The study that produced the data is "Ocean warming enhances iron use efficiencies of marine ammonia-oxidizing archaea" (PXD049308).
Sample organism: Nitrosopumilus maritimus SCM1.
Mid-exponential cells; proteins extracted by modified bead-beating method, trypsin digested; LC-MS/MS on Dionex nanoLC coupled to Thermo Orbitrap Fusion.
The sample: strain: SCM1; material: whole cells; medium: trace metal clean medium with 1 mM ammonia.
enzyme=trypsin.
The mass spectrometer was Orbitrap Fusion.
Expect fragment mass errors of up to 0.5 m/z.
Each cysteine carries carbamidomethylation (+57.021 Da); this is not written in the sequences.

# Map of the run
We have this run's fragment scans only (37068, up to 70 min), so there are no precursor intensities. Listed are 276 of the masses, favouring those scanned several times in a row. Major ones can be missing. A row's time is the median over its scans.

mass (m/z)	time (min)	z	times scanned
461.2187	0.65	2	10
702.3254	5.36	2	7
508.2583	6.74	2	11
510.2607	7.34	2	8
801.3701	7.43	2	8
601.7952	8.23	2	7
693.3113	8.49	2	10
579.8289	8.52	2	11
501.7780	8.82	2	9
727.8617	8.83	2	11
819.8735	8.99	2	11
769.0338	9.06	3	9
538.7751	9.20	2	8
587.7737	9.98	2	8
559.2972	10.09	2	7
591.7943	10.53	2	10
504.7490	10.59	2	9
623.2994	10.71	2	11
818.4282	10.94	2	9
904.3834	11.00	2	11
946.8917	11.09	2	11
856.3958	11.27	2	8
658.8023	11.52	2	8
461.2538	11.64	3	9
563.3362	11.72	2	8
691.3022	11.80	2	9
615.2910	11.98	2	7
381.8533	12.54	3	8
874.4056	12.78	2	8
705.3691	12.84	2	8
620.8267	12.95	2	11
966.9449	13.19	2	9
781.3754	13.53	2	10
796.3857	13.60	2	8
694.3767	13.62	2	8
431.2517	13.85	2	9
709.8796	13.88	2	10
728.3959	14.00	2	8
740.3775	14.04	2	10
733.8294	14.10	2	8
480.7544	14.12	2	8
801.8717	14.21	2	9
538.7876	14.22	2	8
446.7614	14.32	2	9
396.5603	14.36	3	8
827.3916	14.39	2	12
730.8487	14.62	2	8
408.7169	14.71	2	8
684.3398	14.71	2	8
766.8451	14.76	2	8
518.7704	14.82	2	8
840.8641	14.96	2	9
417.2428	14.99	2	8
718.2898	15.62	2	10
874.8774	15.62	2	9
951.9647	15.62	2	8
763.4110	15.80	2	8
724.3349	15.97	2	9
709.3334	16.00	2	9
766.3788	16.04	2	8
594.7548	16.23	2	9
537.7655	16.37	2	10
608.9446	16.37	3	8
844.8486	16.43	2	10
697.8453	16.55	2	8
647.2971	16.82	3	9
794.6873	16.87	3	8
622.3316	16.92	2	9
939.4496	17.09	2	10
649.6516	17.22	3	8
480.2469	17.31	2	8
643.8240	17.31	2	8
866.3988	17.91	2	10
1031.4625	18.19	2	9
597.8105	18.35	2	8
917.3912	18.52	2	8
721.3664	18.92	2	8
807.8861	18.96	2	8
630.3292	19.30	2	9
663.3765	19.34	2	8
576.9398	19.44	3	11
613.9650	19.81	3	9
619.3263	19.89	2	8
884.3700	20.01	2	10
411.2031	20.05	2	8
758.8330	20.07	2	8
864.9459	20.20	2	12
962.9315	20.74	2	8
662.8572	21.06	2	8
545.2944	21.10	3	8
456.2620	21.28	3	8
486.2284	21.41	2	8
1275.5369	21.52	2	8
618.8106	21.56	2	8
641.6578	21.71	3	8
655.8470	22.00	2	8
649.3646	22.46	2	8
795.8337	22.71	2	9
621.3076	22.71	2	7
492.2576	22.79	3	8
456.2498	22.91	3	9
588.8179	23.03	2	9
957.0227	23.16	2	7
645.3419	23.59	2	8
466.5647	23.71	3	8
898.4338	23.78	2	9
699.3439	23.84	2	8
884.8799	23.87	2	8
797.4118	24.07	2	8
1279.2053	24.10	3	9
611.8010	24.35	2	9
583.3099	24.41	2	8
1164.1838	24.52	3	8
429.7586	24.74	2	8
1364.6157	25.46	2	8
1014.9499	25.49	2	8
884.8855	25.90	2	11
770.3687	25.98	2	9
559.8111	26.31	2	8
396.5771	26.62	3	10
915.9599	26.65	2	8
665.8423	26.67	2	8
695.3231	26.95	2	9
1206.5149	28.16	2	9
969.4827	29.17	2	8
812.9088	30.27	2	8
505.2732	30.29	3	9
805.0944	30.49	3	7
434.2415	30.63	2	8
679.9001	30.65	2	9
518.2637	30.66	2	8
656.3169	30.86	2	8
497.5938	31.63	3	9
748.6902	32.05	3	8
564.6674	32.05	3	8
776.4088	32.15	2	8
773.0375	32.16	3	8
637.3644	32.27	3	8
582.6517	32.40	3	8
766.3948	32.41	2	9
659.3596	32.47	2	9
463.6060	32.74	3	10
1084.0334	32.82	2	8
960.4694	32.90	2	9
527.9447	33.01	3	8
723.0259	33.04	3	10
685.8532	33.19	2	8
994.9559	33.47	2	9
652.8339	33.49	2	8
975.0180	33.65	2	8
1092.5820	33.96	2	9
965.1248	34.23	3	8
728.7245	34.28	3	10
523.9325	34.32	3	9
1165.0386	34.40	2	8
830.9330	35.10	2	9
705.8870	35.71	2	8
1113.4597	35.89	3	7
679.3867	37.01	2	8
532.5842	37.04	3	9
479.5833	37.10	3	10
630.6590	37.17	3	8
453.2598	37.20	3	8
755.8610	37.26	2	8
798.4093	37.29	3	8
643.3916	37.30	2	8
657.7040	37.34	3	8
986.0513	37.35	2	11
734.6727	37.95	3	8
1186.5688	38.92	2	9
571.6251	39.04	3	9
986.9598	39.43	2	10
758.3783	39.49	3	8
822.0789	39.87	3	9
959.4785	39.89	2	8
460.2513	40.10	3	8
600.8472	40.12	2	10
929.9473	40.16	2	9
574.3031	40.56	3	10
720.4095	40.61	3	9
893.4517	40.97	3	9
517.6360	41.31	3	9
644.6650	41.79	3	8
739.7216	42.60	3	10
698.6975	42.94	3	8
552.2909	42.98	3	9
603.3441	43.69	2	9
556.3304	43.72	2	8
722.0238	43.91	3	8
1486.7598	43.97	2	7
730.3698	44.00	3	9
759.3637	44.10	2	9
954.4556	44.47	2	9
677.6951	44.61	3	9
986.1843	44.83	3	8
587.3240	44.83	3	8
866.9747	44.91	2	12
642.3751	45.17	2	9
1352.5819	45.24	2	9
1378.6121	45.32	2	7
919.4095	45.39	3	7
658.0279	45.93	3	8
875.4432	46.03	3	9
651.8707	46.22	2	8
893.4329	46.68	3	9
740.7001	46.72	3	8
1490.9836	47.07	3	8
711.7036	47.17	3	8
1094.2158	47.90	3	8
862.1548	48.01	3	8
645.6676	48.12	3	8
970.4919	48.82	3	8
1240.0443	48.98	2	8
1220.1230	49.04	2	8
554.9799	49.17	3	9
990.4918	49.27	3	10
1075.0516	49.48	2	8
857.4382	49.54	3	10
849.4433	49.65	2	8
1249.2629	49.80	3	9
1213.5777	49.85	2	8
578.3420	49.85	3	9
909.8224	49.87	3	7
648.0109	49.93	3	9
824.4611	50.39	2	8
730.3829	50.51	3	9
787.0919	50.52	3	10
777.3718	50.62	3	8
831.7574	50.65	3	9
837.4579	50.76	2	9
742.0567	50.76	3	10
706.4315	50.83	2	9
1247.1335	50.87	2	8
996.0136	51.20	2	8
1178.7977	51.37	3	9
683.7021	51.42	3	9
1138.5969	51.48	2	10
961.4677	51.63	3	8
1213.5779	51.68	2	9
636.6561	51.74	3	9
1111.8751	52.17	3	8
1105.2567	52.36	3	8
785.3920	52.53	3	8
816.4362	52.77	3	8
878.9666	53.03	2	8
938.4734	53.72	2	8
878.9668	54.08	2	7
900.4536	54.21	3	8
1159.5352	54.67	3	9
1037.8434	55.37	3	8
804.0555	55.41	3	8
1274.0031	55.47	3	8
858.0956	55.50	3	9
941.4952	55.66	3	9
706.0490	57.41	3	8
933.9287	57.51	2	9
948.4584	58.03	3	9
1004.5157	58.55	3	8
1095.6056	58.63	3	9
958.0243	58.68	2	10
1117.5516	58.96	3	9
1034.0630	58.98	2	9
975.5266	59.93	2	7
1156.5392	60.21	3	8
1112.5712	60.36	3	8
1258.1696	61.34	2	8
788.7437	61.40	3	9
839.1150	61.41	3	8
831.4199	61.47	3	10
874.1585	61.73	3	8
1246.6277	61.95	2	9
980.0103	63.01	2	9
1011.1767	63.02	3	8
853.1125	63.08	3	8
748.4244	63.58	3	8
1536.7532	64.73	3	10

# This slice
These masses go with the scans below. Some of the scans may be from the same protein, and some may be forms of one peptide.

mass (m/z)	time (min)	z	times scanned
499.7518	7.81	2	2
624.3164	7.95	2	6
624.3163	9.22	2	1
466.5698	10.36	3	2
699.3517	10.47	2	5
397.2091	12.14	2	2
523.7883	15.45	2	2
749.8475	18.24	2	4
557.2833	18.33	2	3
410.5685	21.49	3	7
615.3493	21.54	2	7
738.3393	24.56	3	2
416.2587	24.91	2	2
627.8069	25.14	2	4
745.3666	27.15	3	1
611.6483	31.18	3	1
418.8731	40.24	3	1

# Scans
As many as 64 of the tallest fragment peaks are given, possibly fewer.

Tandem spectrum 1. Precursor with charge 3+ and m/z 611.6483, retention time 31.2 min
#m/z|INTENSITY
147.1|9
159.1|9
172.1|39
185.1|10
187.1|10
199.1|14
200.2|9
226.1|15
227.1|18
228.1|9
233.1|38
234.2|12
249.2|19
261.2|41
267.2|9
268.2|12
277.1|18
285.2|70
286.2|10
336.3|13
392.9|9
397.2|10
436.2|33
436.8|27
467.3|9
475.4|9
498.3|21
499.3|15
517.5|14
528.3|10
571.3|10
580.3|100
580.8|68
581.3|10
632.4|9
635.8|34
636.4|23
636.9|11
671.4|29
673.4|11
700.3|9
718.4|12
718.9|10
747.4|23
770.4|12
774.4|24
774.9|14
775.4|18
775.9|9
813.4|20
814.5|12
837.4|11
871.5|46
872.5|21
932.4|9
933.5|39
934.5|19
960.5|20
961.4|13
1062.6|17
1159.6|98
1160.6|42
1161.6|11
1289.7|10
Sequence: NGLLFEPESVDDLKEK
Estimated confidence: firm
Other possibilities: none found
Source protein: Glycosyl transferase group 1 (Nmar_0120, A9A159)
Identified fragments:
147.1 → y1
172.1 → b2
267.2 → b3-H2O
268.2 → b3-NH3
285.2 → b3
467.3 → y8 2+
528.3 → b5-NH3
580.3 → y10 2+
632.4 → y5
635.8 → y11-H2O 2+
718.4 → y12 2+
747.4 → y6
774.9 → y13 2+
933.5 → y8
934.5 → y8 M+1
1062.6 → y9
1159.6 → y10
1160.6 → y10 M+1

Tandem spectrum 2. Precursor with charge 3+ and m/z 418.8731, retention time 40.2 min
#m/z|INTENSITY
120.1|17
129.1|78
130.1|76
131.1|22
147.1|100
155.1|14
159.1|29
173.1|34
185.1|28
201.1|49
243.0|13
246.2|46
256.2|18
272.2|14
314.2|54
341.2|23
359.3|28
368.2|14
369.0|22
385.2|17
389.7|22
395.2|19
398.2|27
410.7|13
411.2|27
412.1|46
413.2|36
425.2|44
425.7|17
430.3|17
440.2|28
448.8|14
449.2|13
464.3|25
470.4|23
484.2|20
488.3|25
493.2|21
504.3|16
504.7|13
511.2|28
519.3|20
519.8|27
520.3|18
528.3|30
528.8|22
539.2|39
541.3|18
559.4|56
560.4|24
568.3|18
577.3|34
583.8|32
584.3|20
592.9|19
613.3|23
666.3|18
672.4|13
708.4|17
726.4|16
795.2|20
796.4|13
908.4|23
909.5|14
Sequence: TDVGFECVSIK
Estimated confidence: good
Other possibilities: none found
Source protein: NADP oxidoreductase coenzyme F420-dependent (Nmar_0180, A9A1V5)
Identified fragments:
120.1 → immonium F
129.1 → y1-H2O
147.1 → y1
368.2 → y6 2+
470.4 → y8 2+
519.8 → y9 2+
577.3 → y10 2+
908.4 → b8
909.5 → b8 M+1

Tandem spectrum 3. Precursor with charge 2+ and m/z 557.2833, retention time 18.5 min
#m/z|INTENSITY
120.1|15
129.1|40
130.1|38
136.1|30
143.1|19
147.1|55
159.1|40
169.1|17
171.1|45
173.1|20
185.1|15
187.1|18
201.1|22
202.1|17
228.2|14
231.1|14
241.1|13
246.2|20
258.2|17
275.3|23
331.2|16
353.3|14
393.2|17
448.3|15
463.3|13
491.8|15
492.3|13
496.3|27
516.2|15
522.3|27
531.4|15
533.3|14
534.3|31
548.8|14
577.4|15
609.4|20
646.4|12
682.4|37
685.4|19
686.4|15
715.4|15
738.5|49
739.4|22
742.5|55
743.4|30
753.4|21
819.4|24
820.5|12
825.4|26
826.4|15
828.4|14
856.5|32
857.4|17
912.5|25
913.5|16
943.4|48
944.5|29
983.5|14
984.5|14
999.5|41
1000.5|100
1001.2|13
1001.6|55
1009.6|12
Sequence: LGSNGYEFVK
Estimated confidence: firm
Other possibilities: none found
Source protein: Glycosyl transferase group 1 (Nmar_0120, A9A159)
Identified fragments:
120.1 → immonium F
129.1 → y1-H2O
136.1 → immonium Y
143.1 → a2
147.1 → y1
171.1 → b2
228.2 → y2-H2O
246.2 → y2
258.2 → b3
393.2 → y3
522.3 → y4
685.4 → y5
742.5 → y6
743.4 → y6 M+1
856.5 → y7
857.4 → y7 M+1
943.4 → y8
944.5 → y8 M+1
983.5 → y9-NH3
1000.5 → y9

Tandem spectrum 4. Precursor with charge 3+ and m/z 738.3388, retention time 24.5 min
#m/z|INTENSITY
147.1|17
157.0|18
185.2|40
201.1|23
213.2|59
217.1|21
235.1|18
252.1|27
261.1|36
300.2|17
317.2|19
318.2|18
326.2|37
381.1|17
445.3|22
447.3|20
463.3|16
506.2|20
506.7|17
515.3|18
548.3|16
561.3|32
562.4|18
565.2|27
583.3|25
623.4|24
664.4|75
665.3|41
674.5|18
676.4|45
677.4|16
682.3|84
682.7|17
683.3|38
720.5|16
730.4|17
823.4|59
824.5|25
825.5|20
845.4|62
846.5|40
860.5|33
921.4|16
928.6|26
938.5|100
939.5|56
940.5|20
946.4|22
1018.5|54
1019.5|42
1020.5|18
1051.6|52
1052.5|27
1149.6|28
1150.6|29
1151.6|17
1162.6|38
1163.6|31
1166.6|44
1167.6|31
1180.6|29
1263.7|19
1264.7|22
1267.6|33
Sequence: NHETTVYTTDLDFDNSVNK
Estimated confidence: firm
Other possibilities: none found
Source protein: Glycosyl transferase group 1 (Nmar_0120, A9A159)
Identified fragments:
147.1 → y1
235.1 → b2-NH3
252.1 → b2
261.1 → y2
381.1 → b3
447.3 → y4
515.3 → b9-H2O 2+
561.3 → y5
565.2 → b5-H2O
583.3 → b5
664.4 → b6-H2O
665.3 → b6-H2O M+1
676.4 → y6
677.4 → y6 M+1
682.3 → b6
823.4 → y7
824.5 → y7 M+1
845.4 → b7
846.5 → b7 M+1
921.4 → y8-NH3
938.5 → y8
939.5 → y8 M+1
946.4 → b8
1051.6 → y9
1052.5 → y9 M+1
1149.6 → y10-NH3
1162.6 → b10
1163.6 → b10 M+1
1166.6 → y10
1167.6 → y10 M+1
1267.6 → y11

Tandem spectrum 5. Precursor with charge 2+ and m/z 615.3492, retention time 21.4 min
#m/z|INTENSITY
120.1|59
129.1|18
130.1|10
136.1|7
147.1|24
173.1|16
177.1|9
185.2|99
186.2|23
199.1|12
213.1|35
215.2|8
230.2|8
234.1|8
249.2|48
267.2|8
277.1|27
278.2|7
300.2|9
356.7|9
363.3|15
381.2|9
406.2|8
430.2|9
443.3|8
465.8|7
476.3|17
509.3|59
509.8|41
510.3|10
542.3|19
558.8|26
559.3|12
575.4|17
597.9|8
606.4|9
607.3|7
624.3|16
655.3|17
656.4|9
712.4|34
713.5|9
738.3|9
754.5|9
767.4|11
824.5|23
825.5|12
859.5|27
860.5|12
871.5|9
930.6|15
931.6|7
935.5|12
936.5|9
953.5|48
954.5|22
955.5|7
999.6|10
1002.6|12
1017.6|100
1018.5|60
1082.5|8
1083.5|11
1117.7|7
Sequence: LVSAFHVISEK
Estimated confidence: firm
Other possibilities: none found
Source protein: NADP oxidoreductase coenzyme F420-dependent (Nmar_0180, A9A1V5)
Identified fragments:
120.1 → immonium F
129.1 → y1-H2O
147.1 → y1
185.2 → a2
213.1 → b2
300.2 → b3
356.7 → y6 2+
363.3 → y3
430.2 → y7 2+
465.8 → y8 2+
476.3 → y4
509.3 → y9 2+
542.3 → b10 2+
558.8 → y10 2+
575.4 → y5
606.4 → precursor-H2O 2+
655.3 → b6
656.4 → b6 M+1
712.4 → y6
713.5 → y6 M+1
754.5 → b7
859.5 → y7
860.5 → y7 M+1
930.6 → y8
931.6 → y8 M+1
999.6 → y9-H2O
1017.6 → y9
1018.5 → y9 M+1
1083.5 → b10

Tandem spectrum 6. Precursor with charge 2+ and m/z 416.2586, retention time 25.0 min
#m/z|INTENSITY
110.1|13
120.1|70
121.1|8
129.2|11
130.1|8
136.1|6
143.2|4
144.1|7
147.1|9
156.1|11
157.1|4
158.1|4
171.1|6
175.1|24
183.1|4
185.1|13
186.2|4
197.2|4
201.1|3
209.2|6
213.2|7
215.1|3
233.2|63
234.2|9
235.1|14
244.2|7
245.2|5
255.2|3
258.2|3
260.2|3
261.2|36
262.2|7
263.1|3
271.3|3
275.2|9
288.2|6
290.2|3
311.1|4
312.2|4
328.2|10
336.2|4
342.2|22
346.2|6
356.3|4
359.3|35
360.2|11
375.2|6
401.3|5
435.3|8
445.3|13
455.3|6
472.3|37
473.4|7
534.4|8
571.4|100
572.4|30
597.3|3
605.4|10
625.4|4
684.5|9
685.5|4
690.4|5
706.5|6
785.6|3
Sequence: FLVLPSR
Estimated confidence: firm
Other possibilities: none found
Source protein: Glycosyl transferase group 1 (Nmar_0120, A9A159)
Identified fragments:
175.1 → y1
233.2 → a2
261.2 → b2
262.2 → y2
342.2 → b3-H2O or y3-NH3
359.3 → y3
360.2 → b3
472.3 → y4
473.4 → b4
571.4 → y5
572.4 → y5 M+1
684.5 → y6
685.5 → y6 M+1

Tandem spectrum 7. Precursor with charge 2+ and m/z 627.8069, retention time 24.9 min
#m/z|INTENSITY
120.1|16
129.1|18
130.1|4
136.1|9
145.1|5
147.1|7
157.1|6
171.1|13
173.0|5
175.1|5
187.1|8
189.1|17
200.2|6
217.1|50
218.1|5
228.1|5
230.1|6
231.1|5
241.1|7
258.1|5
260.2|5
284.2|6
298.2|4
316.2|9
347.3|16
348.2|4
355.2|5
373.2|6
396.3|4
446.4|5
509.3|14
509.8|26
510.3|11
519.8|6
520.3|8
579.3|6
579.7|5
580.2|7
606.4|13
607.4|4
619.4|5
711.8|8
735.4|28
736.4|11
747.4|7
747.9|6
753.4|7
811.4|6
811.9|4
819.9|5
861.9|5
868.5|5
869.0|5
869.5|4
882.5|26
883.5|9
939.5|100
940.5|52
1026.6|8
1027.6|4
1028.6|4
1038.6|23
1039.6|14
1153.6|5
Sequence: TDVGFECVSIK
Estimated confidence: firm
Other possibilities: none found
Source protein: NADP oxidoreductase coenzyme F420-dependent (Nmar_0180, A9A1V5)
Identified fragments:
120.1 → immonium F
147.1 → y1
189.1 → a2
217.1 → b2
260.2 → y2
298.2 → b3-H2O
316.2 → b3
347.3 → y3
355.2 → b4-H2O
373.2 → b4
446.4 → y4
519.8 → y9 2+
520.3 → b5
606.4 → y5
607.4 → y5 M+1
735.4 → y6
736.4 → y6 M+1
882.5 → y7
883.5 → y7 M+1
939.5 → y8
940.5 → y8 M+1
1038.6 → y9
1039.6 → y9 M+1
1153.6 → y10

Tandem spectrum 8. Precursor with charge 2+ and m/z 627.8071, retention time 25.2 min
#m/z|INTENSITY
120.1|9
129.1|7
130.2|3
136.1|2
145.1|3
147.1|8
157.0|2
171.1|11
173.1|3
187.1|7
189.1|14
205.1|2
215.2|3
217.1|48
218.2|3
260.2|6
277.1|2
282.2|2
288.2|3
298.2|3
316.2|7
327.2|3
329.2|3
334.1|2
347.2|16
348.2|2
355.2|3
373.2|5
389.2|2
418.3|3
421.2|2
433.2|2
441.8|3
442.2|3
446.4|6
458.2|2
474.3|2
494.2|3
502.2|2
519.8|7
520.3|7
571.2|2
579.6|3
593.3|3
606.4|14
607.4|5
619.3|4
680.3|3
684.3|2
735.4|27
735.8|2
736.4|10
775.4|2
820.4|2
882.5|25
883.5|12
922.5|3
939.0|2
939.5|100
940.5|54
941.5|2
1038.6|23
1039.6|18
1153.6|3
The same precursor as scan 7 and at about the same time. The peaks in common include scan 7's y4, y5, y6, y7, y8, y9, y9 2+ and y10.
Sequence: TDVGFECVSIK
Estimated confidence: firm
Other possibilities: none found
Source protein: NADP oxidoreductase coenzyme F420-dependent (Nmar_0180, A9A1V5)
Identified fragments:
120.1 → immonium F
129.1 → y1-H2O
147.1 → y1
189.1 → a2
217.1 → b2
260.2 → y2
288.2 → a3
298.2 → b3-H2O
316.2 → b3
329.2 → y3-H2O
347.2 → y3
355.2 → b4-H2O
373.2 → b4
441.8 → y7 2+
446.4 → y4
502.2 → b5-H2O
519.8 → y9 2+
520.3 → b5
606.4 → y5
607.4 → y5 M+1
735.4 → y6
882.5 → y7
883.5 → y7 M+1
922.5 → y8-NH3
939.5 → y8
940.5 → y8 M+1
1038.6 → y9
1039.6 → y9 M+1
1153.6 → y10

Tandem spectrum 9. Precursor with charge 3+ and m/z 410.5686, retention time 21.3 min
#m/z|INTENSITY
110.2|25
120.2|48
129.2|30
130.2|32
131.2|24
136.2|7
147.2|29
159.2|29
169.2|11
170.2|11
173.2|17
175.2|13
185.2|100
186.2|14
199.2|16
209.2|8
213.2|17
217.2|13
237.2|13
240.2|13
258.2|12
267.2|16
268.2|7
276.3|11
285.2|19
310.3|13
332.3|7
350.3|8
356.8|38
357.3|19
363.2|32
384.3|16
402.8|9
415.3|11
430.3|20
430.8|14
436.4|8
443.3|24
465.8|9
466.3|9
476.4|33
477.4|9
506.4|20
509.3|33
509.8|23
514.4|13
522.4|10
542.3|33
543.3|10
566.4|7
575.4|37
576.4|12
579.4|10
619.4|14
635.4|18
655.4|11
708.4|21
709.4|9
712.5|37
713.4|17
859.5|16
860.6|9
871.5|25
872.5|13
The same neutral mass as scan 5, at another charge and at about the same time. The peaks in common include that scan's y4, y5, y6, y6 2+, y7, y7 2+, y8 2+ and y9 2+.
Sequence: LVSAFHVISEK
Estimated confidence: firm
Other possibilities: none found
Source protein: NADP oxidoreductase coenzyme F420-dependent (Nmar_0180, A9A1V5)
Identified fragments:
110.2 → immonium H
120.2 → immonium F
129.2 → y1-H2O
130.2 → y1-NH3
147.2 → y1
185.2 → a2
213.2 → b2
258.2 → y2-H2O
276.3 → y2
356.8 → y6 2+
363.2 → y3
430.3 → y7 2+
465.8 → y8 2+
476.4 → y4
477.4 → y4 M+1
509.3 → y9 2+
542.3 → b10 2+
575.4 → y5
576.4 → y5 M+1
655.4 → b6
712.5 → y6
713.4 → y6 M+1
859.5 → y7
860.6 → y7 M+1

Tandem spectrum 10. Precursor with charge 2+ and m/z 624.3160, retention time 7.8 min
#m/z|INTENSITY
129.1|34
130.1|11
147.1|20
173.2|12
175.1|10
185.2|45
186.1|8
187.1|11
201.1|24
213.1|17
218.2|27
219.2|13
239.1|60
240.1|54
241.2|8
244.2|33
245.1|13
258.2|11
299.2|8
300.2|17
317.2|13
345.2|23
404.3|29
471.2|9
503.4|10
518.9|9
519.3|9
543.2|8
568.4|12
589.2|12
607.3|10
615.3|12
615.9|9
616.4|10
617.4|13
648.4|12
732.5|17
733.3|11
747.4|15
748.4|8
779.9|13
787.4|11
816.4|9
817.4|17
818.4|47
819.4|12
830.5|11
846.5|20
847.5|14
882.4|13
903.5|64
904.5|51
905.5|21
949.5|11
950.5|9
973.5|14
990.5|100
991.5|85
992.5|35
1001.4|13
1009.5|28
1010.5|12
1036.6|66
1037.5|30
Sequence: GSISGNDNVSVAK
Estimated confidence: firm
Other possibilities: none found
Source protein: NADP oxidoreductase coenzyme F420-dependent (Nmar_0180, A9A1V5)
Identified fragments:
129.1 → y1-H2O
147.1 → y1
201.1 → y2-NH3
218.2 → y2
258.2 → b3
299.2 → y3-H2O
300.2 → y3-NH3 or y6-H2O 2+
317.2 → y3
345.2 → b4
404.3 → y4
503.4 → y5
615.3 → precursor-H2O 2+
617.4 → y6
732.5 → y7
846.5 → y8
847.5 → y8 M+1
903.5 → y9
990.5 → y10

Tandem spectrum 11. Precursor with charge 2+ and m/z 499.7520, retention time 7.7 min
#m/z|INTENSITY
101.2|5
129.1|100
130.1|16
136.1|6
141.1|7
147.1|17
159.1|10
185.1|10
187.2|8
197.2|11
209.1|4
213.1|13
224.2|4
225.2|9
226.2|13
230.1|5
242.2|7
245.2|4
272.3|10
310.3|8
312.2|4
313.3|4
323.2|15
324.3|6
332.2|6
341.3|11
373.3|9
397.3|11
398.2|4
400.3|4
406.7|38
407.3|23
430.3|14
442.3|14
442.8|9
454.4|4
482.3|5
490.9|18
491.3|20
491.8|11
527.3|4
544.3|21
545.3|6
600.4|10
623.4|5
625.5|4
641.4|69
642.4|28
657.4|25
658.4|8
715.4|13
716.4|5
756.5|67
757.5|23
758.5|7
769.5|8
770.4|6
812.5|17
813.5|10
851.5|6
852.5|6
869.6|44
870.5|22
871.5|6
Sequence: DNKPFSYK
Estimated confidence: firm
Other possibilities: none found
Source protein: NADP oxidoreductase coenzyme F420-dependent (Nmar_0180, A9A1V5)
Identified fragments:
129.1 → y1-H2O
136.1 → immonium Y
147.1 → y1
213.1 → b2-NH3
230.1 → b2
310.3 → y2
341.3 → b3-NH3
397.3 → y3
442.3 → y7 2+
490.9 → precursor-H2O 2+
527.3 → y4-NH3
544.3 → y4
545.3 → y4 M+1
623.4 → y5-H2O
641.4 → y5
642.4 → y5 M+1
769.5 → y6
852.5 → b7

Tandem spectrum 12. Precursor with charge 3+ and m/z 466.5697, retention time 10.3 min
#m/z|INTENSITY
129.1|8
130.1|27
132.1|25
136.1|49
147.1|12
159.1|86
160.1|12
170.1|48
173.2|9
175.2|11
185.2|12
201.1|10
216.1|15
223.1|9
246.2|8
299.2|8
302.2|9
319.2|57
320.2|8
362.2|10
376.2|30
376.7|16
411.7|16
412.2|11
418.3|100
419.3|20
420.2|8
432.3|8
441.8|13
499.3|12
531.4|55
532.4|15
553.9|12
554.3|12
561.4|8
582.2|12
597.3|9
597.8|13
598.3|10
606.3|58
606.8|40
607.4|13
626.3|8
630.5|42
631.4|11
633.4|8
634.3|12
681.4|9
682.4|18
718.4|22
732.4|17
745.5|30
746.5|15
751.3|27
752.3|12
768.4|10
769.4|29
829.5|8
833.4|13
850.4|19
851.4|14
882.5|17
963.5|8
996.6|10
Sequence: WSQNHDVIVGSR
Estimated confidence: firm
Other possibilities: none found
Source protein: NADP oxidoreductase coenzyme F420-dependent (Nmar_0180, A9A1V5)
Identified fragments:
159.1 → immonium W
175.2 → y1
246.2 → a2
302.2 → y3-NH3
319.2 → y3
418.3 → y4
419.3 → y4 M+1
441.8 → y8 2+
531.4 → y5
532.4 → y5 M+1
606.3 → y11 2+
630.5 → y6
631.4 → y6 M+1
745.5 → y7
746.5 → y7 M+1
768.4 → b6
882.5 → y8
963.5 → b8-NH3
996.6 → y9

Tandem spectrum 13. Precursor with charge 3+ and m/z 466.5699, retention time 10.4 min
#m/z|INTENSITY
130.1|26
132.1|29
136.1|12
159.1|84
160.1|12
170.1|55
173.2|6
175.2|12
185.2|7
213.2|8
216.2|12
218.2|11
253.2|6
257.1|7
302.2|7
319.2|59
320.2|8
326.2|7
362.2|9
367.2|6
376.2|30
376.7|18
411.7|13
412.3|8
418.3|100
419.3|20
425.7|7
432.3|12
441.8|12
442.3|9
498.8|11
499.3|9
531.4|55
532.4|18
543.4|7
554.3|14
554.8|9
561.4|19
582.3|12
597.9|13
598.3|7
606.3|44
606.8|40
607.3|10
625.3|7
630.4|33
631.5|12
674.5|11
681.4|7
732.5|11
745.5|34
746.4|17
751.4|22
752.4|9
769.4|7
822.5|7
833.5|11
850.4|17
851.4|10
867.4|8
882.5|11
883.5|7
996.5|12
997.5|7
Same precursor as scan 12 and at about the same time. Recurring here: scan 12's y4, y5, y6, y7, y8, y8 2+, y9 and y11 2+.
Sequence: WSQNHDVIVGSR
Estimated confidence: firm
Other possibilities: none found
Source protein: NADP oxidoreductase coenzyme F420-dependent (Nmar_0180, A9A1V5)
Identified fragments:
159.1 → immonium W
175.2 → y1
302.2 → y3-NH3
319.2 → y3
418.3 → y4
419.3 → y4 M+1
441.8 → y8 2+
498.8 → y9 2+
531.4 → y5
532.4 → y5 M+1
606.3 → y11 2+
625.3 → a5
630.4 → y6
631.5 → y6 M+1
745.5 → y7
746.4 → y7 M+1
751.4 → b6-NH3
752.4 → b6-NH3 M+1
867.4 → b7
882.5 → y8
883.5 → y8 M+1
996.5 → y9
997.5 → y9 M+1

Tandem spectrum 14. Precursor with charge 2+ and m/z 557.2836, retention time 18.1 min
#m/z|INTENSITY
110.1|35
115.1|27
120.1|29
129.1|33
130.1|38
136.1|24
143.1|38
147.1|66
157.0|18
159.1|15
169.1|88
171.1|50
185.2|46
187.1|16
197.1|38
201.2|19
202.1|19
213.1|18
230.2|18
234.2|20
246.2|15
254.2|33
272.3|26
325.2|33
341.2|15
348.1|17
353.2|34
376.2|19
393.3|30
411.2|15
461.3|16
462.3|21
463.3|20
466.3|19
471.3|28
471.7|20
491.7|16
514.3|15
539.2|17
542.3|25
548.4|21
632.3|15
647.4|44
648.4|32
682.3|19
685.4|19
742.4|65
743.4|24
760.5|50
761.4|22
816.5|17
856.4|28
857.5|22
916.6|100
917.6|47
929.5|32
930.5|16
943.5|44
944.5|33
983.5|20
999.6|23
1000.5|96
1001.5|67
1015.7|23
The same precursor as scan 3 and at about the same time. Shared peaks include that scan's y1, y2, y3, y5, y6, y7, y8 and y9.
Sequence: LGSNGYEFVK
Estimated confidence: firm
Other possibilities: none found
Source protein: Glycosyl transferase group 1 (Nmar_0120, A9A159)
Identified fragments:
120.1 → immonium F
129.1 → y1-H2O
136.1 → immonium Y
143.1 → a2
147.1 → y1
171.1 → b2
230.2 → a3
246.2 → y2
376.2 → y3-NH3
393.3 → y3
411.2 → b5-H2O
548.4 → precursor-H2O 2+
685.4 → y5
742.4 → y6
743.4 → y6 M+1
856.4 → y7
943.5 → y8
944.5 → y8 M+1
983.5 → y9-NH3
1000.5 → y9
1001.5 → y9 M+1

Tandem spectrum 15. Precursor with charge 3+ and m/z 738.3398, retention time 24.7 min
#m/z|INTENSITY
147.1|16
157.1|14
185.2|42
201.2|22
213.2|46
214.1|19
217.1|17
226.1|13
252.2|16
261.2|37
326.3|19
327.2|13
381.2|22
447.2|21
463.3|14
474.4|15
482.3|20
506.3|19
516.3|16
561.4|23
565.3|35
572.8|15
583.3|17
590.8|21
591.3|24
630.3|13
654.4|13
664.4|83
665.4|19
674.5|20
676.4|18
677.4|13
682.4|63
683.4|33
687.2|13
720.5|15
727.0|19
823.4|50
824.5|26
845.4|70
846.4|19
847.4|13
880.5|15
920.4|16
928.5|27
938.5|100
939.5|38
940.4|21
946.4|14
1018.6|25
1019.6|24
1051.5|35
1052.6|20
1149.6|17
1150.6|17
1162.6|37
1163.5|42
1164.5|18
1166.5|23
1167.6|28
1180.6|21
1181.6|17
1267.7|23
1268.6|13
The same precursor as scan 4 and at about the same time. Shared peaks include scan 4's y4, y5, y6, y7, y8, y9, y10 and y11.
Sequence: NHETTVYTTDLDFDNSVNK
Estimated confidence: firm
Other possibilities: none found
Source protein: Glycosyl transferase group 1 (Nmar_0120, A9A159)
Identified fragments:
147.1 → y1
252.2 → b2
261.2 → y2
381.2 → b3
447.2 → y4
482.3 → b4
561.4 → y5
565.3 → b5-H2O
572.8 → b10-H2O 2+
583.3 → b5
654.4 → a6
664.4 → b6-H2O
665.4 → b6-H2O M+1
676.4 → y6
682.4 → b6
683.4 → b6 M+1
823.4 → y7
824.5 → y7 M+1
845.4 → b7
846.4 → b7 M+1
920.4 → y8-H2O
928.5 → b8-H2O
938.5 → y8
939.5 → y8 M+1
946.4 → b8
1051.5 → y9
1052.6 → y9 M+1
1162.6 → b10
1166.5 → y10
1267.7 → y11
1268.6 → y11 M+1

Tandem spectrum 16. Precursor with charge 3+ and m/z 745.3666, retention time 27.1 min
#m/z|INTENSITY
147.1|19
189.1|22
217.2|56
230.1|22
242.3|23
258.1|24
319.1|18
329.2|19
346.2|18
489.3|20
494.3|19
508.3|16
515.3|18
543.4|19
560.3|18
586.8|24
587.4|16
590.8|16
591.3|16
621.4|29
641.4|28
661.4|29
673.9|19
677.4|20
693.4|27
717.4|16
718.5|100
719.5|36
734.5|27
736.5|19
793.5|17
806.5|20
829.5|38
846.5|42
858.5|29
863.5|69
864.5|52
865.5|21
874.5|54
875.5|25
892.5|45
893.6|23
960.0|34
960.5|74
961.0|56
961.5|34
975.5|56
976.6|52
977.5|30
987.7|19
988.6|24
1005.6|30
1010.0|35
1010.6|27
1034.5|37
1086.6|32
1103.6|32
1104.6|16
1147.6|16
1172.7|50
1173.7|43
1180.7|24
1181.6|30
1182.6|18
Relative to scan 8, this peptide measures about 979.48 Da heavier. Shared peaks include scan 8's b2 and y1. Moved by the same mass, divided by the ion's charge: that scan's y9 2+ to 1010.0 (y17 2+ here).
Sequence: TDVGFECVSIKDNKPFSYK
Estimated confidence: good
Other possibilities: none found
Source protein: NADP oxidoreductase coenzyme F420-dependent (Nmar_0180, A9A1V5)
Identified fragments:
147.1 → y1
189.1 → a2
217.2 → b2
489.3 → b9-H2O 2+
621.4 → y15 3+ or a6
641.4 → y5
793.5 → y13 2+
960.0 → y16 2+
1010.0 → y17 2+

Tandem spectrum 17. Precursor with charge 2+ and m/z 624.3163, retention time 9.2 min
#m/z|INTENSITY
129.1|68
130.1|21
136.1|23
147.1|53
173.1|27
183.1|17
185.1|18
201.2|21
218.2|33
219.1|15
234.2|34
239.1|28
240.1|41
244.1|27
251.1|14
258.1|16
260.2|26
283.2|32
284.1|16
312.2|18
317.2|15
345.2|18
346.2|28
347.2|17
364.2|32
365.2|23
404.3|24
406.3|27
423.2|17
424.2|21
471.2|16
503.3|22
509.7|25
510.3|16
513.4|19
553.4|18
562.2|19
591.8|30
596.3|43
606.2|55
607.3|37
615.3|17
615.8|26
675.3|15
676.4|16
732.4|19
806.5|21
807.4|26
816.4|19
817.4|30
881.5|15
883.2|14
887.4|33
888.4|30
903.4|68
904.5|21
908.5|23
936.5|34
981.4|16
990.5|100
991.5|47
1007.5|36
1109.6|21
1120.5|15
Same precursor as scan 10. Shared peaks include that scan's y1, y2, y3, y4, y5, y7, y9 and y10.
Sequence: GSISGNDNVSVAK
Estimated confidence: firm
Other possibilities: none found
Source protein: NADP oxidoreductase coenzyme F420-dependent (Nmar_0180, A9A1V5)
Identified fragments:
129.1 → y1-H2O
147.1 → y1
201.2 → y2-NH3
218.2 → y2
240.1 → b3-H2O
258.1 → b3
317.2 → y3
345.2 → b4
404.3 → y4
503.3 → y5
615.3 → precursor-H2O 2+
732.4 → y7
903.4 → y9
904.5 → y9 M+1
990.5 → y10
991.5 → y10 M+1

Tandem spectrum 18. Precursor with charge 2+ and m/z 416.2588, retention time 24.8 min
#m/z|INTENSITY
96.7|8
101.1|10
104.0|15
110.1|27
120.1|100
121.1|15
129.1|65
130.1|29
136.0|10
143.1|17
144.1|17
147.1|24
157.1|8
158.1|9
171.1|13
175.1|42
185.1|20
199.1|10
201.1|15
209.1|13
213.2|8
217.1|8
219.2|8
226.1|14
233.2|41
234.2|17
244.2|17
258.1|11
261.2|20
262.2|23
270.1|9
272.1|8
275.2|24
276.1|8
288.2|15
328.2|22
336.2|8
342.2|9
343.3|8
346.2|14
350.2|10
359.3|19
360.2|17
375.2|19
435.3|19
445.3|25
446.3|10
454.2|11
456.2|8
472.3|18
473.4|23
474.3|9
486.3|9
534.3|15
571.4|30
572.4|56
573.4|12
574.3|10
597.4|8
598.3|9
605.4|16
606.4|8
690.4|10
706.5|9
Same precursor as scan 6 and at about the same time. Shared peaks include that scan's b2, b3, b4, y1, y2, y3, y4 and y5.
Sequence: FLVLPSR
Estimated confidence: firm
Other possibilities: none found
Source protein: Glycosyl transferase group 1 (Nmar_0120, A9A159)
Identified fragments:
157.1 → y1-H2O
158.1 → y1-NH3
175.1 → y1
233.2 → a2
244.2 → y2-H2O or b2-NH3
261.2 → b2
262.2 → y2
342.2 → b3-H2O or y3-NH3
359.3 → y3
360.2 → b3
472.3 → y4
473.4 → b4
474.3 → b4 M+1
571.4 → y5

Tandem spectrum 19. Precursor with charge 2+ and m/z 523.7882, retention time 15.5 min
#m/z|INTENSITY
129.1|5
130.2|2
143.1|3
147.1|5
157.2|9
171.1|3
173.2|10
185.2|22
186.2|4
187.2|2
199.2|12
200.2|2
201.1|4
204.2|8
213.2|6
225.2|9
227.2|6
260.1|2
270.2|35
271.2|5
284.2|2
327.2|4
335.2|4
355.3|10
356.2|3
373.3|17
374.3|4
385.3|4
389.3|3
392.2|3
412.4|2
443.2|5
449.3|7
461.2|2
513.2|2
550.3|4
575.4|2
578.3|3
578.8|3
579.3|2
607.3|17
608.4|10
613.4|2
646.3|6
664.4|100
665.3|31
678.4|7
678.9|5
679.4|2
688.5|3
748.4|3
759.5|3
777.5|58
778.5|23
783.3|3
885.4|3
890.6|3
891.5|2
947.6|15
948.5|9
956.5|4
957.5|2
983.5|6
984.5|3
Sequence: VGIIGGTGGMGK
Estimated confidence: firm
Other possibilities: none found
Source protein: NADP oxidoreductase coenzyme F420-dependent (Nmar_0180, A9A1V5)
Identified fragments:
147.1 → y1
157.2 → b2
204.2 → y2
270.2 → b3
335.2 → y3
355.3 → a4
389.3 → y9 2+
392.2 → y4
412.4 → a5
449.3 → y5
550.3 → y6
607.3 → y7
646.3 → y8-H2O
664.4 → y8
665.3 → y8 M+1
759.5 → y9-H2O
777.5 → y9
778.5 → y9 M+1
890.6 → y10
891.5 → y10 M+1
947.6 → y11
948.5 → y11 M+1

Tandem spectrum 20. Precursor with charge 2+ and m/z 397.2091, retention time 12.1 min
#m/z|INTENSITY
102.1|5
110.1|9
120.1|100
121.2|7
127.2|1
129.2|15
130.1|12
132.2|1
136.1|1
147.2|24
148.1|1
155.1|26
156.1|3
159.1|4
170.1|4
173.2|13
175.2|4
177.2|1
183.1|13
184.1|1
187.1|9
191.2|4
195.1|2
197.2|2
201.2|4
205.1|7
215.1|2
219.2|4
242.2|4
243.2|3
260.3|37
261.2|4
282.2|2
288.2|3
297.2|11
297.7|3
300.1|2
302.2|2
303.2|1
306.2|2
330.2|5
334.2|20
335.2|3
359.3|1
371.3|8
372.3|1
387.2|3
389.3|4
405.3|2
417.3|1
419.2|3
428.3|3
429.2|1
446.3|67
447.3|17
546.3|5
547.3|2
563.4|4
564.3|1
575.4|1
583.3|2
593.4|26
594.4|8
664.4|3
Sequence: EAFGEIK
Estimated confidence: firm
Other possibilities: none found
Source protein: NADP oxidoreductase coenzyme F420-dependent (Nmar_0180, A9A1V5)
Identified fragments:
102.1 → a1
120.1 → immonium F
129.2 → y1-H2O
147.2 → y1
173.2 → a2
183.1 → b2-H2O
201.2 → b2
242.2 → y2-H2O
260.3 → y2
297.2 → y5 2+
330.2 → b3-H2O
371.3 → y3-H2O
387.2 → b4-H2O
389.3 → y3
405.3 → b4
428.3 → y4-H2O
446.3 → y4
447.3 → y4 M+1
593.4 → y5
594.4 → y5 M+1
664.4 → y6

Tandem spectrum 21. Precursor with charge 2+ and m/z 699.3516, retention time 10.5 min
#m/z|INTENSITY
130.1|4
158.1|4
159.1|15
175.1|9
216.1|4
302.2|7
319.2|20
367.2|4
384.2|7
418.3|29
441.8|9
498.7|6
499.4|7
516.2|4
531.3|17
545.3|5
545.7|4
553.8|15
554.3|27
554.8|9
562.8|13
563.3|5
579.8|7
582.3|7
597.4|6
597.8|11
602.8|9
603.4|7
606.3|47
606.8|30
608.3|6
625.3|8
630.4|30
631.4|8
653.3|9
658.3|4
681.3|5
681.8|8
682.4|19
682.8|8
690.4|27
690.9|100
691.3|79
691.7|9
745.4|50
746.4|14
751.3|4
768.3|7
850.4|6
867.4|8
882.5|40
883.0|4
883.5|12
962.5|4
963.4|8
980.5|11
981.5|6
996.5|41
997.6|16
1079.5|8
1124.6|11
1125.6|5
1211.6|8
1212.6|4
Same neutral mass as scan 13, at another charge and at about the same time. The peaks in common include scan 13's y5, y6, y7, y8, y8 2+, y9, y9 2+ and y11 2+.
Sequence: WSQNHDVIVGSR
Estimated confidence: firm
Other possibilities: none found
Source protein: NADP oxidoreductase coenzyme F420-dependent (Nmar_0180, A9A1V5)
Identified fragments:
158.1 → y1-NH3
175.1 → y1
302.2 → y3-NH3
319.2 → y3
384.2 → b3-H2O
418.3 → y4
441.8 → y8 2+
498.7 → y9 2+
516.2 → b4
531.3 → y5
553.8 → y10-H2O 2+
562.8 → y10 2+
597.4 → y11-H2O 2+
606.3 → y11 2+
625.3 → a5
630.4 → y6
631.4 → y6 M+1
653.3 → b5
690.4 → precursor-H2O 2+
691.3 → precursor-NH3 2+
745.4 → y7
746.4 → y7 M+1
751.3 → b6-NH3
768.3 → b6
850.4 → b7-NH3
867.4 → b7
882.5 → y8
962.5 → b8-H2O
963.4 → b8-NH3
980.5 → b8
981.5 → b8 M+1
996.5 → y9
997.6 → y9 M+1
1079.5 → b9
1124.6 → y10
1125.6 → y10 M+1
1211.6 → y11
1212.6 → y11 M+1

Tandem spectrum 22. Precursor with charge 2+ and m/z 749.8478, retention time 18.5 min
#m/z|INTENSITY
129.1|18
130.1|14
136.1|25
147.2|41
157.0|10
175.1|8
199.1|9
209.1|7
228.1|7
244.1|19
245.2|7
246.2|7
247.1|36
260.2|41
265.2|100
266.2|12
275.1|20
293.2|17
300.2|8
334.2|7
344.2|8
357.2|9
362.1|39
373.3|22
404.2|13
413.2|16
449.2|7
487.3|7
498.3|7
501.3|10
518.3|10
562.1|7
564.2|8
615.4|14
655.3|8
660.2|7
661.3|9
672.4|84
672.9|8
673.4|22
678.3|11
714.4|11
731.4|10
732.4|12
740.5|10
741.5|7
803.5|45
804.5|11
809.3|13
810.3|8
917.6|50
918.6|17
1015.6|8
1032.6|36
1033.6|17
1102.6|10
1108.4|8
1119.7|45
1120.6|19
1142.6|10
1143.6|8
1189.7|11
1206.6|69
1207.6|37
Sequence: EYSSDNMGNQILK
Estimated confidence: firm
Other possibilities: none found
Source protein: Glycosyl transferase group 1 (Nmar_0120, A9A159)
Identified fragments:
129.1 → y1-H2O
136.1 → immonium Y
147.2 → y1
260.2 → y2
265.2 → a2
275.1 → b2-H2O
293.2 → b2
362.1 → b3-H2O
373.3 → y3
449.2 → b4-H2O
501.3 → y4
564.2 → b5-H2O
615.4 → y5
655.3 → y6-NH3
672.4 → y6
678.3 → b6-H2O
803.5 → y7
804.5 → y7 M+1
809.3 → b7-H2O
917.6 → y8
918.6 → y8 M+1
1015.6 → y9-NH3
1032.6 → y9
1033.6 → y9 M+1
1102.6 → y10-NH3
1108.4 → b10-H2O
1119.7 → y10
1120.6 → y10 M+1
1189.7 → y11-NH3
1206.6 → y11
1207.6 → y11 M+1

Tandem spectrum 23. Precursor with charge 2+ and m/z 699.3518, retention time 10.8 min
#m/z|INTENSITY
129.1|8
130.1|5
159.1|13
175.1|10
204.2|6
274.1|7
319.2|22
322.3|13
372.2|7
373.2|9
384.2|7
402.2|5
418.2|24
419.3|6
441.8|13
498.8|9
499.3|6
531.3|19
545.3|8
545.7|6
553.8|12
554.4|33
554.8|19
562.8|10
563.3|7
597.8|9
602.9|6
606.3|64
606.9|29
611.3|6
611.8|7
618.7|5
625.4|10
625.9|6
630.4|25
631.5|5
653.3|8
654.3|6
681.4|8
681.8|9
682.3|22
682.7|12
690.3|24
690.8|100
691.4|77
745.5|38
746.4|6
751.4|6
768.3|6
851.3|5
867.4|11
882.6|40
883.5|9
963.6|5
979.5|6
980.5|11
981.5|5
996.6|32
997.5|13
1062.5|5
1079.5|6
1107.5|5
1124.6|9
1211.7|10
The same precursor as scan 21 and at about the same time. Recurring here: that scan's y8, y8 2+, y9, y9 2+, y10, y10 2+, y11 and y11 2+.
Sequence: WSQNHDVIVGSR
Estimated confidence: firm
Other possibilities: none found
Source protein: NADP oxidoreductase coenzyme F420-dependent (Nmar_0180, A9A1V5)
Identified fragments:
175.1 → y1
274.1 → b2
319.2 → y3
373.2 → y7 2+
384.2 → b3-H2O
402.2 → b3
418.2 → y4
419.3 → y4 M+1
441.8 → y8 2+
498.8 → y9 2+
499.3 → b4-NH3
531.3 → y5
553.8 → y10-H2O 2+
562.8 → y10 2+
606.3 → y11 2+
625.4 → a5
630.4 → y6
631.5 → y6 M+1
653.3 → b5
690.8 → precursor-H2O 2+
745.5 → y7
746.4 → y7 M+1
751.4 → b6-NH3
768.3 → b6
867.4 → b7
882.6 → y8
883.5 → y8 M+1
963.6 → b8-NH3
979.5 → y9-NH3
980.5 → b8
981.5 → b8 M+1
996.6 → y9
997.5 → y9 M+1
1062.5 → b9-NH3
1079.5 → b9
1107.5 → y10-NH3
1124.6 → y10
1211.7 → y11

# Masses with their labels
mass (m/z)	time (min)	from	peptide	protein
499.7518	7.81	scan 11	DNKPFSYK	NADP oxidoreductase coenzyme F420-dependent (A9A1V5)
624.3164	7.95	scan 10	GSISGNDNVSVAK	NADP oxidoreductase coenzyme F420-dependent (A9A1V5)
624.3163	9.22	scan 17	GSISGNDNVSVAK	NADP oxidoreductase coenzyme F420-dependent (A9A1V5)
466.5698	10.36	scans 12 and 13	WSQNHDVIVGSR	NADP oxidoreductase coenzyme F420-dependent (A9A1V5)
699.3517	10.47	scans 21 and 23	WSQNHDVIVGSR	NADP oxidoreductase coenzyme F420-dependent (A9A1V5)
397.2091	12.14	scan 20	EAFGEIK	NADP oxidoreductase coenzyme F420-dependent (A9A1V5)
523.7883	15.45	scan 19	VGIIGGTGGMGK	NADP oxidoreductase coenzyme F420-dependent (A9A1V5)
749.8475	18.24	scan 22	EYSSDNMGNQILK	Glycosyl transferase group 1 (A9A159)
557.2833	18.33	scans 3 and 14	LGSNGYEFVK	Glycosyl transferase group 1 (A9A159)
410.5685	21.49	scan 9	LVSAFHVISEK	NADP oxidoreductase coenzyme F420-dependent (A9A1V5)
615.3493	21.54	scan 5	LVSAFHVISEK	NADP oxidoreductase coenzyme F420-dependent (A9A1V5)
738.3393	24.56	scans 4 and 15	NHETTVYTTDLDFDNSVNK	Glycosyl transferase group 1 (A9A159)
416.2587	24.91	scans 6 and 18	FLVLPSR	Glycosyl transferase group 1 (A9A159)
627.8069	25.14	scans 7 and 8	TDVGFECVSIK	NADP oxidoreductase coenzyme F420-dependent (A9A1V5)
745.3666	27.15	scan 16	TDVGFECVSIKDNKPFSYK	NADP oxidoreductase coenzyme F420-dependent (A9A1V5)
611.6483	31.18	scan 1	NGLLFEPESVDDLKEK	Glycosyl transferase group 1 (A9A159)
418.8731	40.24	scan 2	TDVGFECVSIK	NADP oxidoreductase coenzyme F420-dependent (A9A1V5)

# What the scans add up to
- Scans 1, 3, 4, 6, 14, 15, 18 and 22: 5 peptides of Glycosyl transferase group 1 (Nmar_0120, A9A159). These scans cover residues 33-51, 290-296, 331-346, 360-369 and 371-383 of its 393 residues.
- Scans 2, 5, 7, 8, 9, 10, 11, 12, 13, 16, 17, 19, 20, 21 and 23: 8 peptides of NADP oxidoreductase coenzyme F420-dependent (Nmar_0180, A9A1V5). These scans cover residues 3-14, 20-31, 49-68, 109-127 and 139-149 of its 223 residues.